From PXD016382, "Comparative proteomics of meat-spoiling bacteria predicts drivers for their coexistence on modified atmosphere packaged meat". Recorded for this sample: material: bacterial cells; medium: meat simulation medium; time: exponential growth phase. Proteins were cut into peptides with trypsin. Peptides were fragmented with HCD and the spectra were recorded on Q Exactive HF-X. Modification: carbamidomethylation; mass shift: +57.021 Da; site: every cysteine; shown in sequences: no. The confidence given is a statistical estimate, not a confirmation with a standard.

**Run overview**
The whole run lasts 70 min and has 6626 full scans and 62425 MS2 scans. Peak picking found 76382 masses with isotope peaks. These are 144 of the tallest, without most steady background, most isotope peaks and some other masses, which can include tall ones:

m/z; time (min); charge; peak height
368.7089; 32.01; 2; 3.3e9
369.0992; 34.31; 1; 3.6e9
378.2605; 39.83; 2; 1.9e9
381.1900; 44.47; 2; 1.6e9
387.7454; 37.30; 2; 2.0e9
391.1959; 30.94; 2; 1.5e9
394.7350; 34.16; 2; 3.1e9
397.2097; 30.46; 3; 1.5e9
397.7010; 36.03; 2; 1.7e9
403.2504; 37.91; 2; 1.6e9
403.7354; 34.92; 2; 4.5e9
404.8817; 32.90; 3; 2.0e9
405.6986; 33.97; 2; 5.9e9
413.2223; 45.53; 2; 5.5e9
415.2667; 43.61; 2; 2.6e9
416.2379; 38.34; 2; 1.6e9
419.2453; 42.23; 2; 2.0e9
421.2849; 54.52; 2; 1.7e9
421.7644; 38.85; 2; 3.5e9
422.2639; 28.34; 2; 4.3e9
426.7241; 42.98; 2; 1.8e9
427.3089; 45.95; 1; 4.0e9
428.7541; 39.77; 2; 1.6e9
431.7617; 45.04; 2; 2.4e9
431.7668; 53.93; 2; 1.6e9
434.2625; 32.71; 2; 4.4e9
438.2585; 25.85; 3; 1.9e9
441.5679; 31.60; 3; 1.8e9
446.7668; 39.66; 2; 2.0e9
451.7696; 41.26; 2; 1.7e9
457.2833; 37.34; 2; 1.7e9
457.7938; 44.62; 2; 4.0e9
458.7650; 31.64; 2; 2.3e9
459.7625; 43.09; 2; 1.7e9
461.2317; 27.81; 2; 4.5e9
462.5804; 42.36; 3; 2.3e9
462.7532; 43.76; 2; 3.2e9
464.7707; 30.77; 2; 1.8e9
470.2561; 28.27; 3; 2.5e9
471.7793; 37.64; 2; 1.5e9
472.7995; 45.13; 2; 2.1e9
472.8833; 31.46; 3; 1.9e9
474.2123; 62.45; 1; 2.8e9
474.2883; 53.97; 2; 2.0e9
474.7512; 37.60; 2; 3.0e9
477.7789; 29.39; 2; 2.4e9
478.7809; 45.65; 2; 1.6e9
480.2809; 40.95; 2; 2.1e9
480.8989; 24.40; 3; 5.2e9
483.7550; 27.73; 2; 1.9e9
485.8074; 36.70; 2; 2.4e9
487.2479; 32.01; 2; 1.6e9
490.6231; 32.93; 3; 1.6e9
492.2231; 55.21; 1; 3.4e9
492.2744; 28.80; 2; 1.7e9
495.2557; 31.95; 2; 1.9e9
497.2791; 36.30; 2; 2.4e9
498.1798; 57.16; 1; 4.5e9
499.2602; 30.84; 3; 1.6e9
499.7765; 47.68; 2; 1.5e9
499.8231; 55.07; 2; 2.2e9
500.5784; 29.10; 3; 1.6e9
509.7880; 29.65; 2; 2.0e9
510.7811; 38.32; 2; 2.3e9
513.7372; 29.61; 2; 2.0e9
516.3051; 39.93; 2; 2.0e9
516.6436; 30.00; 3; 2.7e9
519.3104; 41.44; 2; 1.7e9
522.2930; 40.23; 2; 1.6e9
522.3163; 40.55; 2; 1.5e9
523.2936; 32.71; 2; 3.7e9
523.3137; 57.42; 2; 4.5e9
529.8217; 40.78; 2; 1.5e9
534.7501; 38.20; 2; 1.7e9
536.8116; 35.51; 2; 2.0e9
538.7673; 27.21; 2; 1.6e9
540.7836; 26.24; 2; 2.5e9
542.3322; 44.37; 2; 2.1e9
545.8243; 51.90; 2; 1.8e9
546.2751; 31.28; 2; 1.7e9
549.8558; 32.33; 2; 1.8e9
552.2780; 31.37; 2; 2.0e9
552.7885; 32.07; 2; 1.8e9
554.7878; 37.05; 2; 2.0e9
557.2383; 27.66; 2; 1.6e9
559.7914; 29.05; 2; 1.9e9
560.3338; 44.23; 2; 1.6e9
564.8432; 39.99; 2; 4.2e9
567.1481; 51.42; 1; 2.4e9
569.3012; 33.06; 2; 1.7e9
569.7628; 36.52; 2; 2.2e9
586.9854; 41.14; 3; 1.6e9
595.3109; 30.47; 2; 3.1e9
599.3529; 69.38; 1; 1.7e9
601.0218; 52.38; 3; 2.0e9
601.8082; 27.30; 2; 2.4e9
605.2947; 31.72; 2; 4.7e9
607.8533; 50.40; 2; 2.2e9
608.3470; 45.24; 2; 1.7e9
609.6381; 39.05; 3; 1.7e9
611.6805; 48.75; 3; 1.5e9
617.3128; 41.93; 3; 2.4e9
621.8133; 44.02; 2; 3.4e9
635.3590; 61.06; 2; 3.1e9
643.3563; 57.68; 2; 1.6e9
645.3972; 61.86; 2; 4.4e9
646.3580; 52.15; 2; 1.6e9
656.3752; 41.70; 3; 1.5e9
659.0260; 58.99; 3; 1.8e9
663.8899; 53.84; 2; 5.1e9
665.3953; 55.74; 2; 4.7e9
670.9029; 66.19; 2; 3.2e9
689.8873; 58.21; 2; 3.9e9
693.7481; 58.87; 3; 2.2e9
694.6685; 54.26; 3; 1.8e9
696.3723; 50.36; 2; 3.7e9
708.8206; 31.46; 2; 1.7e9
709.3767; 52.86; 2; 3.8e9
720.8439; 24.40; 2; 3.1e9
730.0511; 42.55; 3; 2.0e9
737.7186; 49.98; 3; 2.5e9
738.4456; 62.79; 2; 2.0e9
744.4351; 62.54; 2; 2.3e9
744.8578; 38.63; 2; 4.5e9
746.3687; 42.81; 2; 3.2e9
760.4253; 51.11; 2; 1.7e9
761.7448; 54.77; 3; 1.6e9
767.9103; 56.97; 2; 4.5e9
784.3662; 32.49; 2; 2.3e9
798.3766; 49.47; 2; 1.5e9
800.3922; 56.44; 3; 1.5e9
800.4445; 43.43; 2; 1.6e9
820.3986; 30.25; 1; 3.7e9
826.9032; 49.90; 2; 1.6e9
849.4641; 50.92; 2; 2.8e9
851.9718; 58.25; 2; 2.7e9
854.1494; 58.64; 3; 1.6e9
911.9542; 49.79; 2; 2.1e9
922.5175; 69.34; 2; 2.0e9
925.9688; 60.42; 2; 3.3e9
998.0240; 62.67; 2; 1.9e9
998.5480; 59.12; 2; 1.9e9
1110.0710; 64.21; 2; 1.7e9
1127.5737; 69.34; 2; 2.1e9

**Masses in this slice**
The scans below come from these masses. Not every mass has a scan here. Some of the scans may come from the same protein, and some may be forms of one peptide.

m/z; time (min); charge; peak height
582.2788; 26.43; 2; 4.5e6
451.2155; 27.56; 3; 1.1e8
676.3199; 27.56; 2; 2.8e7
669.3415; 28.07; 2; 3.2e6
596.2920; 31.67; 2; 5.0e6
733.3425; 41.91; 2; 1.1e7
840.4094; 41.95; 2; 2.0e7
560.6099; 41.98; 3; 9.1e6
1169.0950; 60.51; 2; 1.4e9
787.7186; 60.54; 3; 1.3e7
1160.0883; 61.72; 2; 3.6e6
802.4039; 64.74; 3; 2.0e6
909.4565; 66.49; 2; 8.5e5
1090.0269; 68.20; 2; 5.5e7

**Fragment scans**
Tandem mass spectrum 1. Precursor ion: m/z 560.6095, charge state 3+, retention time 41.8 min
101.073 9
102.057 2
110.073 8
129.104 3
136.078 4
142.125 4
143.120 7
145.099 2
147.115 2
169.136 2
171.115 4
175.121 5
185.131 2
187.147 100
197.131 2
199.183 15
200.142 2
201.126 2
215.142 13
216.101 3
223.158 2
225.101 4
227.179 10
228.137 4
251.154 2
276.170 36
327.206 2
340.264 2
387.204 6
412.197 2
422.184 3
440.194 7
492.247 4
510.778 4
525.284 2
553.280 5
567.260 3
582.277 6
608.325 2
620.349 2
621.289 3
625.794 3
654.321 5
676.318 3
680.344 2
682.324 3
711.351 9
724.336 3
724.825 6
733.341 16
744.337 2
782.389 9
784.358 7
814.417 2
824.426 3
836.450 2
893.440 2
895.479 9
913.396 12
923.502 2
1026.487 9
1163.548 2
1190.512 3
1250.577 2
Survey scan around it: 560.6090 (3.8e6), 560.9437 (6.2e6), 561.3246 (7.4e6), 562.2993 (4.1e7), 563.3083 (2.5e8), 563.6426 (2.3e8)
Annotation: y1 = 175.121; y2 = 276.170; y4 = 492.247; y5 = 621.289; y6 = 784.358; y7 = 913.396; y8 = 1026.487; y9 = 1163.548; y9++ = 582.277; y10 = 1250.577; y10++ = 625.794; y11++ = 676.318; y12++ = 733.341; b2 = 215.142; y12-H2O++ = 724.336; y12-NH3++ = 724.825; b2-H2O = 197.131; a2 = 187.147; int IN-CO = 200.142; int NT = 216.101; int HI-CO = 223.158; int SH = 225.101; int IN = 228.137; int HI = 251.154; int NTSH = 440.194; immonium E = 102.057; immonium H = 110.073; immonium Y = 136.078
First choice: TINTSHIEYETDTR [99%]
Source protein: Elongation factor Tu (tuf, A0AAW9K5J9)

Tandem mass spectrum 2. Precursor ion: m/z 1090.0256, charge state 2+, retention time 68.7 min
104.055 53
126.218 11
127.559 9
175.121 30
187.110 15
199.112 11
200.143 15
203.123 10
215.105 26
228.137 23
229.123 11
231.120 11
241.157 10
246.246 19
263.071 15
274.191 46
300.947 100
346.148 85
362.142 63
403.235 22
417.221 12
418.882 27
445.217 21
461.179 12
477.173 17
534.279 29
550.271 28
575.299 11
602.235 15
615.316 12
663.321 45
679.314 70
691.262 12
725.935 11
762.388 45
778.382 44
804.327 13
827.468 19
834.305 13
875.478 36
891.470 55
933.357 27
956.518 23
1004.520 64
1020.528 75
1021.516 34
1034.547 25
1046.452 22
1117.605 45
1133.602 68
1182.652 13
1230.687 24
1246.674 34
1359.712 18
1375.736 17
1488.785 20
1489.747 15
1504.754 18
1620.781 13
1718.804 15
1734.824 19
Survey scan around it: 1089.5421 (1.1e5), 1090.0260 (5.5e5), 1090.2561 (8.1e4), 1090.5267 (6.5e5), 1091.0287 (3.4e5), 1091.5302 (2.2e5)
Annotation: y1 = 175.121; y2 = 274.191; y3 = 403.235; y4 = 550.271; y5 = 679.314; y6 = 778.382; y7 = 891.470; y8 = 1020.528; y9 = 1133.602; y10 = 1246.674; y11 = 1375.736; y12 = 1504.754; y14 = 1734.824; b2 = 215.105; b3 = 346.148; b4 = 445.217; b7 = 804.327; b8 = 933.357; b9 = 1046.452; y5-CH4SO = 615.316; y7-CH4SO = 827.468; y8-CH4SO = 956.518; a2 = 187.110; a4 = 417.221; int MV-CO = 203.123; int VE = 229.123; int MV = 231.120; int DMVD = 461.179; immonium M = 104.055
First choice: VDMVDDEELLELVEM(ox)EVR [99%]
Source protein: Elongation factor Tu (tuf, A0AAW9K5J9)

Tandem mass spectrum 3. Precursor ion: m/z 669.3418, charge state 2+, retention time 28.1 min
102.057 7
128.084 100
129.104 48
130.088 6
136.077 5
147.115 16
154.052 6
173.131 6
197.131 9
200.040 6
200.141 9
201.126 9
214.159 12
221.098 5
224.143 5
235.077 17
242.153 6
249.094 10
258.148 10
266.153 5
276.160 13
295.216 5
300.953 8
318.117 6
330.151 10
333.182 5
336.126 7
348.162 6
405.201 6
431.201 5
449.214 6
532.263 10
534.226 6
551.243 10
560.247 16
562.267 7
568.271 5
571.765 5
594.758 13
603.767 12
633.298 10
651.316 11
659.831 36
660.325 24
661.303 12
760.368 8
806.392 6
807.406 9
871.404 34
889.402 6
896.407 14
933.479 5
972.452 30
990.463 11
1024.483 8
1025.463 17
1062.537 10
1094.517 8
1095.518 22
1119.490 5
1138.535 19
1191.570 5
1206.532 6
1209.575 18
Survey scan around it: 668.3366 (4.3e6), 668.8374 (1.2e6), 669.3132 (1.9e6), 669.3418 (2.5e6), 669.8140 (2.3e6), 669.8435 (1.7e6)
Annotation: y1 = 147.115; y2 = 276.160; y3 = 405.201; y4 = 568.271; y8 = 896.407; y9 = 1025.463; y10 = 1138.535; y11 = 1209.575; b2 = 200.141; b9 = 933.479; b10 = 1062.537; b11 = 1191.570; y1-H2O = 129.104; y1-NH3 = 130.088; y2-H2O = 258.148; y4-NH3 = 551.243; b3-H2O = 295.216; parent-H2O++ = 660.325; immonium E = 102.057; immonium Y = 136.077
First choice: KALEGEAAYEEK [99%]
Source protein: Elongation factor Tu (tuf, A0AAW9K5J9)

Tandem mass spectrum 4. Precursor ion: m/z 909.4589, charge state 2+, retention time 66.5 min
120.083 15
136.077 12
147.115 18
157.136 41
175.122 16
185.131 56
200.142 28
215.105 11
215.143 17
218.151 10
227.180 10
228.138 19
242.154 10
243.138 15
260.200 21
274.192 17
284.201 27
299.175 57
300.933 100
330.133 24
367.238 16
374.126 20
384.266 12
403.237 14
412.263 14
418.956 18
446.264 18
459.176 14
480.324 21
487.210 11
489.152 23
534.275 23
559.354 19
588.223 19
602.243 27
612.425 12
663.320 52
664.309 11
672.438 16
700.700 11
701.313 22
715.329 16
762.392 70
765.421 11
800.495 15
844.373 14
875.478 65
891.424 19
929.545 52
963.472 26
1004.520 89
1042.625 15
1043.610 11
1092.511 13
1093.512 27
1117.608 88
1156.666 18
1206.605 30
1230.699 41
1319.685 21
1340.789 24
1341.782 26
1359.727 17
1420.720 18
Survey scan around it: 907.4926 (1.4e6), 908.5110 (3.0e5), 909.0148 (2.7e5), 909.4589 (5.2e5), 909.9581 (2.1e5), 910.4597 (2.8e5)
Relative to scan 2, the neutral mass is about 361.13 Da lighter. Shared peaks include that scan's b2, y1, y2 and y3.
Annotation: y1 = 175.122; y2 = 274.192; y3 = 403.237; y4 = 534.275; y5 = 663.320; y6 = 762.392; y7 = 875.478; y8 = 1004.520; y9 = 1117.608; y10 = 1230.699; y11 = 1359.727; b2 = 215.105; b3 = 330.133; b4 = 459.176; b5 = 588.223; b6 = 701.313; int DEE = 374.126; int DEEL = 487.210; int DDEE = 489.152
First choice: VDDEELLELVEMEVR [70%] / VDDEELIELVEMEVR [30%]
Source protein: Elongation factor Tu (tuf, A0AAW9K5J9)

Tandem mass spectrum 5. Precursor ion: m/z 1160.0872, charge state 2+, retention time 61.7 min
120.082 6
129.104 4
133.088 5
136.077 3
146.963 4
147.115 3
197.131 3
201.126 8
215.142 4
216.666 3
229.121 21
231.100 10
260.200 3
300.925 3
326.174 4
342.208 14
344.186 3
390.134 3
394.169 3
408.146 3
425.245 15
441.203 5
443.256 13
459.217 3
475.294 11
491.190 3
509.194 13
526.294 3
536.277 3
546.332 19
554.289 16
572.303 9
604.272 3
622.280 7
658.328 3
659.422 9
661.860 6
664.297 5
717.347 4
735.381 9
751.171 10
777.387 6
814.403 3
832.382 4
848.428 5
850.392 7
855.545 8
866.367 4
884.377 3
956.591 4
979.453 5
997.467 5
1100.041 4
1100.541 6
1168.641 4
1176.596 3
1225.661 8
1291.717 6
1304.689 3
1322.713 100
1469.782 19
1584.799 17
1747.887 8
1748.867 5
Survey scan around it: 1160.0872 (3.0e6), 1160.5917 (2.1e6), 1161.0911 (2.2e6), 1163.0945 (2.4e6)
Annotation: y1 = 147.115; y2 = 260.200; y5 = 475.294; y6 = 546.332; y7 = 659.422; y9 = 855.545; y10 = 956.591; y12 = 1168.641; y13 = 1225.661; y14 = 1322.713; y14++ = 661.860; y15 = 1469.782; y16 = 1584.799; y17 = 1747.887; b2 = 229.121; b3 = 342.208; b4 = 443.256; b5 = 572.303; b7 = 850.392; b8 = 997.467; y1-H2O = 129.104; y14-H2O = 1304.689; b4-H2O = 425.245; b5-H2O = 554.289; b6-H2O = 717.347; b7-H2O = 832.382; b8-H2O = 979.453; a2 = 201.126; int PV = 197.131; int LT = 215.142; int TE = 231.100; int LTE-H2O = 326.174; int LTE = 344.186; int EYD-H2O = 390.134; int TEY = 394.169; int EYD = 408.146; int TEYD = 509.194; immonium F = 120.082; immonium Y = 136.077
First choice: DLLTEYDFPGD(-h2o)DTPVIAGSALK [45%] / DLLTEYDFPGDD(-h2o)TPVIAGSALK [40%]
Source protein: Elongation factor Tu (tuf, A0AAW9K5J9)

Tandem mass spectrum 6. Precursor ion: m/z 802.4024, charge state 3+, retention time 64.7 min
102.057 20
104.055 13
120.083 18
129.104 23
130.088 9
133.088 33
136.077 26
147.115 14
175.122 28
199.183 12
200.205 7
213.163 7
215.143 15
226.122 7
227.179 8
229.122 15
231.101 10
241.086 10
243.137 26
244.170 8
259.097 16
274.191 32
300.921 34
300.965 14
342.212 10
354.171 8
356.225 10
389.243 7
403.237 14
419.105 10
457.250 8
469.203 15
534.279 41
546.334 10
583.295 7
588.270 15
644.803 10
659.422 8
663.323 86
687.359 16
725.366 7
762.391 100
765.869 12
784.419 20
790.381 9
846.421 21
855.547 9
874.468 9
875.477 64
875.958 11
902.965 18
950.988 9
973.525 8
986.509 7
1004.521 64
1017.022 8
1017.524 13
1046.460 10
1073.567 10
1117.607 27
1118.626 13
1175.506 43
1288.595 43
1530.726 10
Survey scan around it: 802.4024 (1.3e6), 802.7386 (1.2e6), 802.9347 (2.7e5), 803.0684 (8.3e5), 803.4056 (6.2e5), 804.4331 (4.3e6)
Compared with scan 2, this peptide measures about 226.15 Da heavier. The peaks in common include scan 2's y1, y2 and y3. Moved by the same mass: that scan's y6 to 1004.521 (y8 here), y7 to 1117.607 (y9 here).
Annotation: y1 = 175.122; y2 = 274.191; y3 = 403.237; y4 = 534.279; y5 = 663.323; y6 = 762.391; y7 = 875.477; y8 = 1004.521; y9 = 1117.607; b4 = 457.250; b6 = 687.359; b9 = 1046.460; b10 = 1175.506; b11 = 1288.595; b11++ = 644.803; b13 = 1530.726; b13++ = 765.869; y8-H2O = 986.509; b2-NH3 = 226.122; int LL-CO = 199.183; int LV = 213.163; int EL-CO = 215.143; int LL = 227.179; int VE = 229.122; int EE-CO = 231.101; int EE-H2O = 241.086; int EL = 243.137; int EE = 259.097; int ELL = 356.225; immonium E = 102.057; immonium M = 104.055
First choice: NKVDMVDDEELLELVEMEVR [98%]
Source protein: Elongation factor Tu (tuf, A0AAW9K5J9)

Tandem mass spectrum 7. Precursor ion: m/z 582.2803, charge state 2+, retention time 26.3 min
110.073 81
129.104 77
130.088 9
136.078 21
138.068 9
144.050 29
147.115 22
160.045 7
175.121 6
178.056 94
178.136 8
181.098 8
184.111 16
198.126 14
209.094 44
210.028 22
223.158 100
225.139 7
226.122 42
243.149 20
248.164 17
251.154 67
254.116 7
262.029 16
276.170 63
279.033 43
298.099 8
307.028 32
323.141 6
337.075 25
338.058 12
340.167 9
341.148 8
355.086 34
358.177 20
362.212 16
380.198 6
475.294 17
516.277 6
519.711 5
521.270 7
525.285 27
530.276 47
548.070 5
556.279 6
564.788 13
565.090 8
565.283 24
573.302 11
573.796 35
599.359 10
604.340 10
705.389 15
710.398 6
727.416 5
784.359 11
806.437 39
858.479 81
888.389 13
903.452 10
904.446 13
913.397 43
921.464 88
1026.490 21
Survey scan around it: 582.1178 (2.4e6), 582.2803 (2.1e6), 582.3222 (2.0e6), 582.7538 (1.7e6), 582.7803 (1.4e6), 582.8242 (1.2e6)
Compared with scan 1, this peptide measures about 516.26 Da lighter. The peaks in common include scan 1's y1, y2, y6, y7 and y8.
Annotation: y1 = 175.121; y2 = 276.170; y6 = 784.359; y7 = 913.397; y8 = 1026.490; b2 = 251.154; b3 = 380.198; b7 = 888.389; a2 = 223.158; immonium H = 110.073; immonium Y = 136.078
First choice: HIEYETDTR [98%]
Source protein: Elongation factor Tu (tuf, A0AAW9K5J9)

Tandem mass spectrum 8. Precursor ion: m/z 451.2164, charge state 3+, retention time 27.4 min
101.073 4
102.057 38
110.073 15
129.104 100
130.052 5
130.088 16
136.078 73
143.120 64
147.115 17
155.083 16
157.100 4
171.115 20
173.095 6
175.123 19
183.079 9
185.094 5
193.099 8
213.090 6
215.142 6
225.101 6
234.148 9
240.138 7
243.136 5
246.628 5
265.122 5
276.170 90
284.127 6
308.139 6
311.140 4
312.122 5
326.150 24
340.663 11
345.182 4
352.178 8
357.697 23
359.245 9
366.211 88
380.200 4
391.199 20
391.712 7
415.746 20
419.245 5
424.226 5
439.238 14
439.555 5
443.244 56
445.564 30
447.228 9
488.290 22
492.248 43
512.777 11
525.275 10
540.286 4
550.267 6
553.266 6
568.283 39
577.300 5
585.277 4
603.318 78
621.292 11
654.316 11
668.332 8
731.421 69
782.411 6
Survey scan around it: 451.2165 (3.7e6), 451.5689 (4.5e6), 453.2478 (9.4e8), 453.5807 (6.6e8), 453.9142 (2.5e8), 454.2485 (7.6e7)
Relative to scan 7, this peptide measures about 188.08 Da heavier. Shared peaks include that scan's y1 and y2. Shifted by that mass: that scan's b2 to 439.238 (b4 here), b3 to 568.283 (b5 here).
Annotation: y1 = 175.123; y2 = 276.170; y3 = 391.199; y4 = 492.248; y4++ = 246.628; y5 = 621.292; b3 = 326.150; b4 = 439.238; b5 = 568.283; b3-H2O = 308.139; b5-H2O = 550.267; a5 = 540.286; int HIE = 380.200; immonium E = 102.057; immonium H = 110.073; immonium Y = 136.078
First choice: TSHIEYETDTR [99%]
Source protein: Elongation factor Tu (tuf, A0AAW9K5J9)

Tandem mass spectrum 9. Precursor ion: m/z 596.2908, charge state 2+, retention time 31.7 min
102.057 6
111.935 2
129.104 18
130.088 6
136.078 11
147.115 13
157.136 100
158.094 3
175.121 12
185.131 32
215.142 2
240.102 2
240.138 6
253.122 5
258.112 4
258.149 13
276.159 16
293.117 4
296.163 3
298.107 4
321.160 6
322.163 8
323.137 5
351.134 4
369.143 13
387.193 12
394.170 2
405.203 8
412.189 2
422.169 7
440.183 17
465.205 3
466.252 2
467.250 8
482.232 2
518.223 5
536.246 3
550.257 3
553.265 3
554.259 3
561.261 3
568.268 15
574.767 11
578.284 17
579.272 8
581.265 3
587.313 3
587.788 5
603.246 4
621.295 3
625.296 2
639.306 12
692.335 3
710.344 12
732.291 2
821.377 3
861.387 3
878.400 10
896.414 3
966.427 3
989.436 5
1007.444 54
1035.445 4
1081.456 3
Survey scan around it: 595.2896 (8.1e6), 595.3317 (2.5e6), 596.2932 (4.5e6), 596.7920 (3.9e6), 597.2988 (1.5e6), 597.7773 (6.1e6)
Relative to scan 3, this peptide measures about 146.10 Da lighter. The peaks in common include scan 3's y1, y2, y3, y4 and y8.
Annotation: y1 = 147.115; y2 = 276.159; y3 = 405.203; y4 = 568.268; y5 = 639.306; y6 = 710.344; y8 = 896.414; y9 = 1007.444; b2 = 185.131; b3 = 296.163; b5 = 482.232; b6 = 553.265; y1-H2O = 129.104; y1-NH3 = 130.088; y2-H2O = 258.149; y3-H2O = 387.193; y4-H2O = 550.257; y5-H2O = 621.295; y6-H2O = 692.335; y7-H2O = 821.377; y8-H2O = 878.400; y9-H2O = 989.436; a2 = 157.136; int GEA-H2O = 240.102; int GEA = 258.112; int YE = 293.117; int E(-h2o)GE = 298.107; int E(-h2o)GEA = 369.143; immonium E = 102.057; immonium Y = 136.078
First choice: ALE(-h2o)GEAAYEEK [55%] / ALEGE(-h2o)AAYEEK [35%]
Source protein: Elongation factor Tu (tuf, A0AAW9K5J9)

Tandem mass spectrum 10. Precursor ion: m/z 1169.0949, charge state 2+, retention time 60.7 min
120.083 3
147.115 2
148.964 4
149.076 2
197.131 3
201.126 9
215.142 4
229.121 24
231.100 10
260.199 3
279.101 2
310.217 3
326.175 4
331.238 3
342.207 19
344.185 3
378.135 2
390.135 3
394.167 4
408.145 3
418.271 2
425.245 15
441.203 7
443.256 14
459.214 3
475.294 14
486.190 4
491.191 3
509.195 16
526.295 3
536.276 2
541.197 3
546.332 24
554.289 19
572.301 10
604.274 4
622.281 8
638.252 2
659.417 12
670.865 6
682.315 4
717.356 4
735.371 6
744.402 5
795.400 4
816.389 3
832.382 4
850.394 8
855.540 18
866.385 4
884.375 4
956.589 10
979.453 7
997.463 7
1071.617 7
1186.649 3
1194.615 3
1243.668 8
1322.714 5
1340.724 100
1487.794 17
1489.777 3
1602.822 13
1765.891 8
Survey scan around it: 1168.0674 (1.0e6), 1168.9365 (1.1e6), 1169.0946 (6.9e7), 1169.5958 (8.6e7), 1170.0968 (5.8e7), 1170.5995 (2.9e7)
Annotation: y1 = 147.115; y2 = 260.199; y3 = 331.238; y4 = 418.271; y5 = 475.294; y6 = 546.332; y7 = 659.417; y9 = 855.540; y10 = 956.589; y11 = 1071.617; y12 = 1186.649; y13 = 1243.668; y14 = 1340.724; y14++ = 670.865; y15 = 1487.794; y15++ = 744.402; y16 = 1602.822; y17 = 1765.891; b2 = 229.121; b3 = 342.207; b4 = 443.256; b5 = 572.301; b6 = 735.371; b7 = 850.394; b8 = 997.463; y14-H2O = 1322.714; b4-H2O = 425.245; b5-H2O = 554.289; b6-H2O = 717.356; b7-H2O = 832.382; b8-H2O = 979.453; a2 = 201.126; int PV = 197.131; int LT = 215.142; int TE = 231.100; int YD = 279.101; int PVI = 310.217; int LTE-H2O = 326.175; int LTE = 344.185; int EYD-H2O = 390.135; int TEY = 394.167; int EYD = 408.145; int PGDDT = 486.190; int TEYD = 509.195; immonium F = 120.083
First choice: DLLTEYDFPGDDTPVIAGSALK [99%]
Source protein: Elongation factor Tu (tuf, A0AAW9K5J9)

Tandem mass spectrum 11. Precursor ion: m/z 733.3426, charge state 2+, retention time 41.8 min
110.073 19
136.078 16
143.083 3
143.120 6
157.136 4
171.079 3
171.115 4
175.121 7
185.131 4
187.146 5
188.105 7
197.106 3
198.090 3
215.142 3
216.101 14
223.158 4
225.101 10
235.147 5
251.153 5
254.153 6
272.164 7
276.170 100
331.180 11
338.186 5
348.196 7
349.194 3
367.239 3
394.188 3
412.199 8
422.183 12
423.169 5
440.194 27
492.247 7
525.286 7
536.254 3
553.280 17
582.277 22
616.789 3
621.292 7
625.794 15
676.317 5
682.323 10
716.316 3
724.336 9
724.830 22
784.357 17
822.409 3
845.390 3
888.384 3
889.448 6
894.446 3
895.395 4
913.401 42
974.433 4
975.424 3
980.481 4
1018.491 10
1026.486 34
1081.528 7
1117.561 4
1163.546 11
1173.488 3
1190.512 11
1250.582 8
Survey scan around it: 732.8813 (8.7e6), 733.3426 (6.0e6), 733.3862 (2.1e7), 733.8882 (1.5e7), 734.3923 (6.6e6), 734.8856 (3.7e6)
Relative to scan 8, the neutral mass is about 114.04 Da heavier. Recurring here: that scan's y1, y2, y4 and y5. Moved by the same mass: scan 8's b3 to 440.194 (b4 here), b4 to 553.280 (b5 here), b5 to 682.323 (b6 here).
Annotation: y1 = 175.121; y2 = 276.170; y4 = 492.247; y5 = 621.292; y6 = 784.357; y7 = 913.401; y8 = 1026.486; y9 = 1163.546; y9++ = 582.277; y10 = 1250.582; y10++ = 625.794; y11++ = 676.317; b2 = 216.101; b4 = 440.194; b5 = 553.280; b6 = 682.323; b7 = 845.390; b8 = 974.433; b10 = 1190.512; y7-H2O = 895.395; y10-H2O++ = 616.789; b2-H2O = 198.090; b4-H2O = 422.183; b4-NH3 = 423.169; b5-NH3 = 536.254; b10-NH3 = 1173.488; a2 = 188.105; a4 = 412.199; a5 = 525.286; parent-H2O++ = 724.336; parent-NH3++ = 724.830; int SH-CO = 197.106; int HI-CO = 223.158; int SH = 225.101; int HI = 251.153; int SHI = 338.186; immonium H = 110.073; immonium Y = 136.078
First choice: NTSHIEYETDTR [99%]
Source protein: Elongation factor Tu (tuf, A0AAW9K5J9)

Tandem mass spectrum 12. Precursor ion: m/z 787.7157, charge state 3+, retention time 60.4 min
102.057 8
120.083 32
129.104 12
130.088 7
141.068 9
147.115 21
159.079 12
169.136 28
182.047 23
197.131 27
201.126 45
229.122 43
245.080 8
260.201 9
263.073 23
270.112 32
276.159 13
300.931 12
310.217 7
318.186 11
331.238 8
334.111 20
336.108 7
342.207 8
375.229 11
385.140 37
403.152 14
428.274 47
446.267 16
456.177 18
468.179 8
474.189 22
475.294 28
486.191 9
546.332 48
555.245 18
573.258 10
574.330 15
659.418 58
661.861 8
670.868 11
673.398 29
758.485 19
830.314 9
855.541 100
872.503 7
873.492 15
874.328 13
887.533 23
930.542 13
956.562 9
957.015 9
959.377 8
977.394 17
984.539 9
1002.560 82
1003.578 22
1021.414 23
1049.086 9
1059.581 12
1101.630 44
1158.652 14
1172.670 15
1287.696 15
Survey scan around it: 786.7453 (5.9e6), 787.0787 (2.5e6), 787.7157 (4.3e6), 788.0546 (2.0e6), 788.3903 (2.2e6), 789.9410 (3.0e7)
Relative to scan 10, this peptide measures about 23.95 Da heavier. Recurring here: that scan's y1, y2, y3, y5, y6, y7, y9 and y14++. Moved by the same mass: scan 10's b8 to 1021.414.
Annotation: y1 = 147.115; y2 = 260.201; y3 = 331.238; y5 = 475.294; y6 = 546.332; y7 = 659.418; y8 = 758.485; y9 = 855.541; y9++ = 428.274; y14++ = 670.868; b2 = 229.122; b3 = 342.207; b8 = 1021.414; y1-H2O = 129.104; y1-NH3 = 130.088; y14-H2O++ = 661.861; a2 = 201.126; int SA-H2O = 141.068; int SA = 159.079; int PV-CO = 169.136; int PV = 197.131; int PGD = 270.112; int PVI = 310.217; int PGDD = 385.140; int PGDDT = 486.191; immonium F = 120.083
First choice: DLLTEYDFPGDDTPVIAGSALK with an aluminium ion in place of three protons (+23.958 Da); the site is not settled [90%]
Source protein: Elongation factor Tu (tuf, A0AAW9K5J9)

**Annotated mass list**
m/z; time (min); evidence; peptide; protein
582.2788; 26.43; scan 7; HIEYETDTR; tuf
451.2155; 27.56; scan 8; TSHIEYETDTR; tuf
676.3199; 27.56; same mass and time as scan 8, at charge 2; TSHIEYETDTR; tuf
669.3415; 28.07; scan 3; KALEGEAAYEEK; tuf
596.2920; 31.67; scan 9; ALE(-h2o)GEAAYEEK (site uncertain); tuf
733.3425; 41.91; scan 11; NTSHIEYETDTR; tuf
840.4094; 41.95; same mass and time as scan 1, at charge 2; TINTSHIEYETDTR; tuf
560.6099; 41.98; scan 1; TINTSHIEYETDTR; tuf
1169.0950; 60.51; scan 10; DLLTEYDFPGDDTPVIAGSALK; tuf
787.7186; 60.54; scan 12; DLLTEYDFPGDDTPVIAGSALK with an aluminium ion in place of three protons (+23.958 Da) (unlocalised); tuf
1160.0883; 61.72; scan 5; DLLTEYDFPGD(-h2o)DTPVIAGSALK (site uncertain); tuf
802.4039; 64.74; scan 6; NKVDMVDDEELLELVEMEVR; tuf
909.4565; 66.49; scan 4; VDDEELLELVEMEVR (I or L uncertain); tuf
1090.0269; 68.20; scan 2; VDMVDDEELLELVEM(ox)EVR; tuf

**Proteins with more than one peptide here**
- Scans 1, 2, 3, 4, 5, 6, 7, 8, 9, 10, 11 and 12: 10 peptides of Elongation factor Tu (tuf, A0AAW9K5J9). These scans cover residues 62-75 and 136-188 of its 298 residues.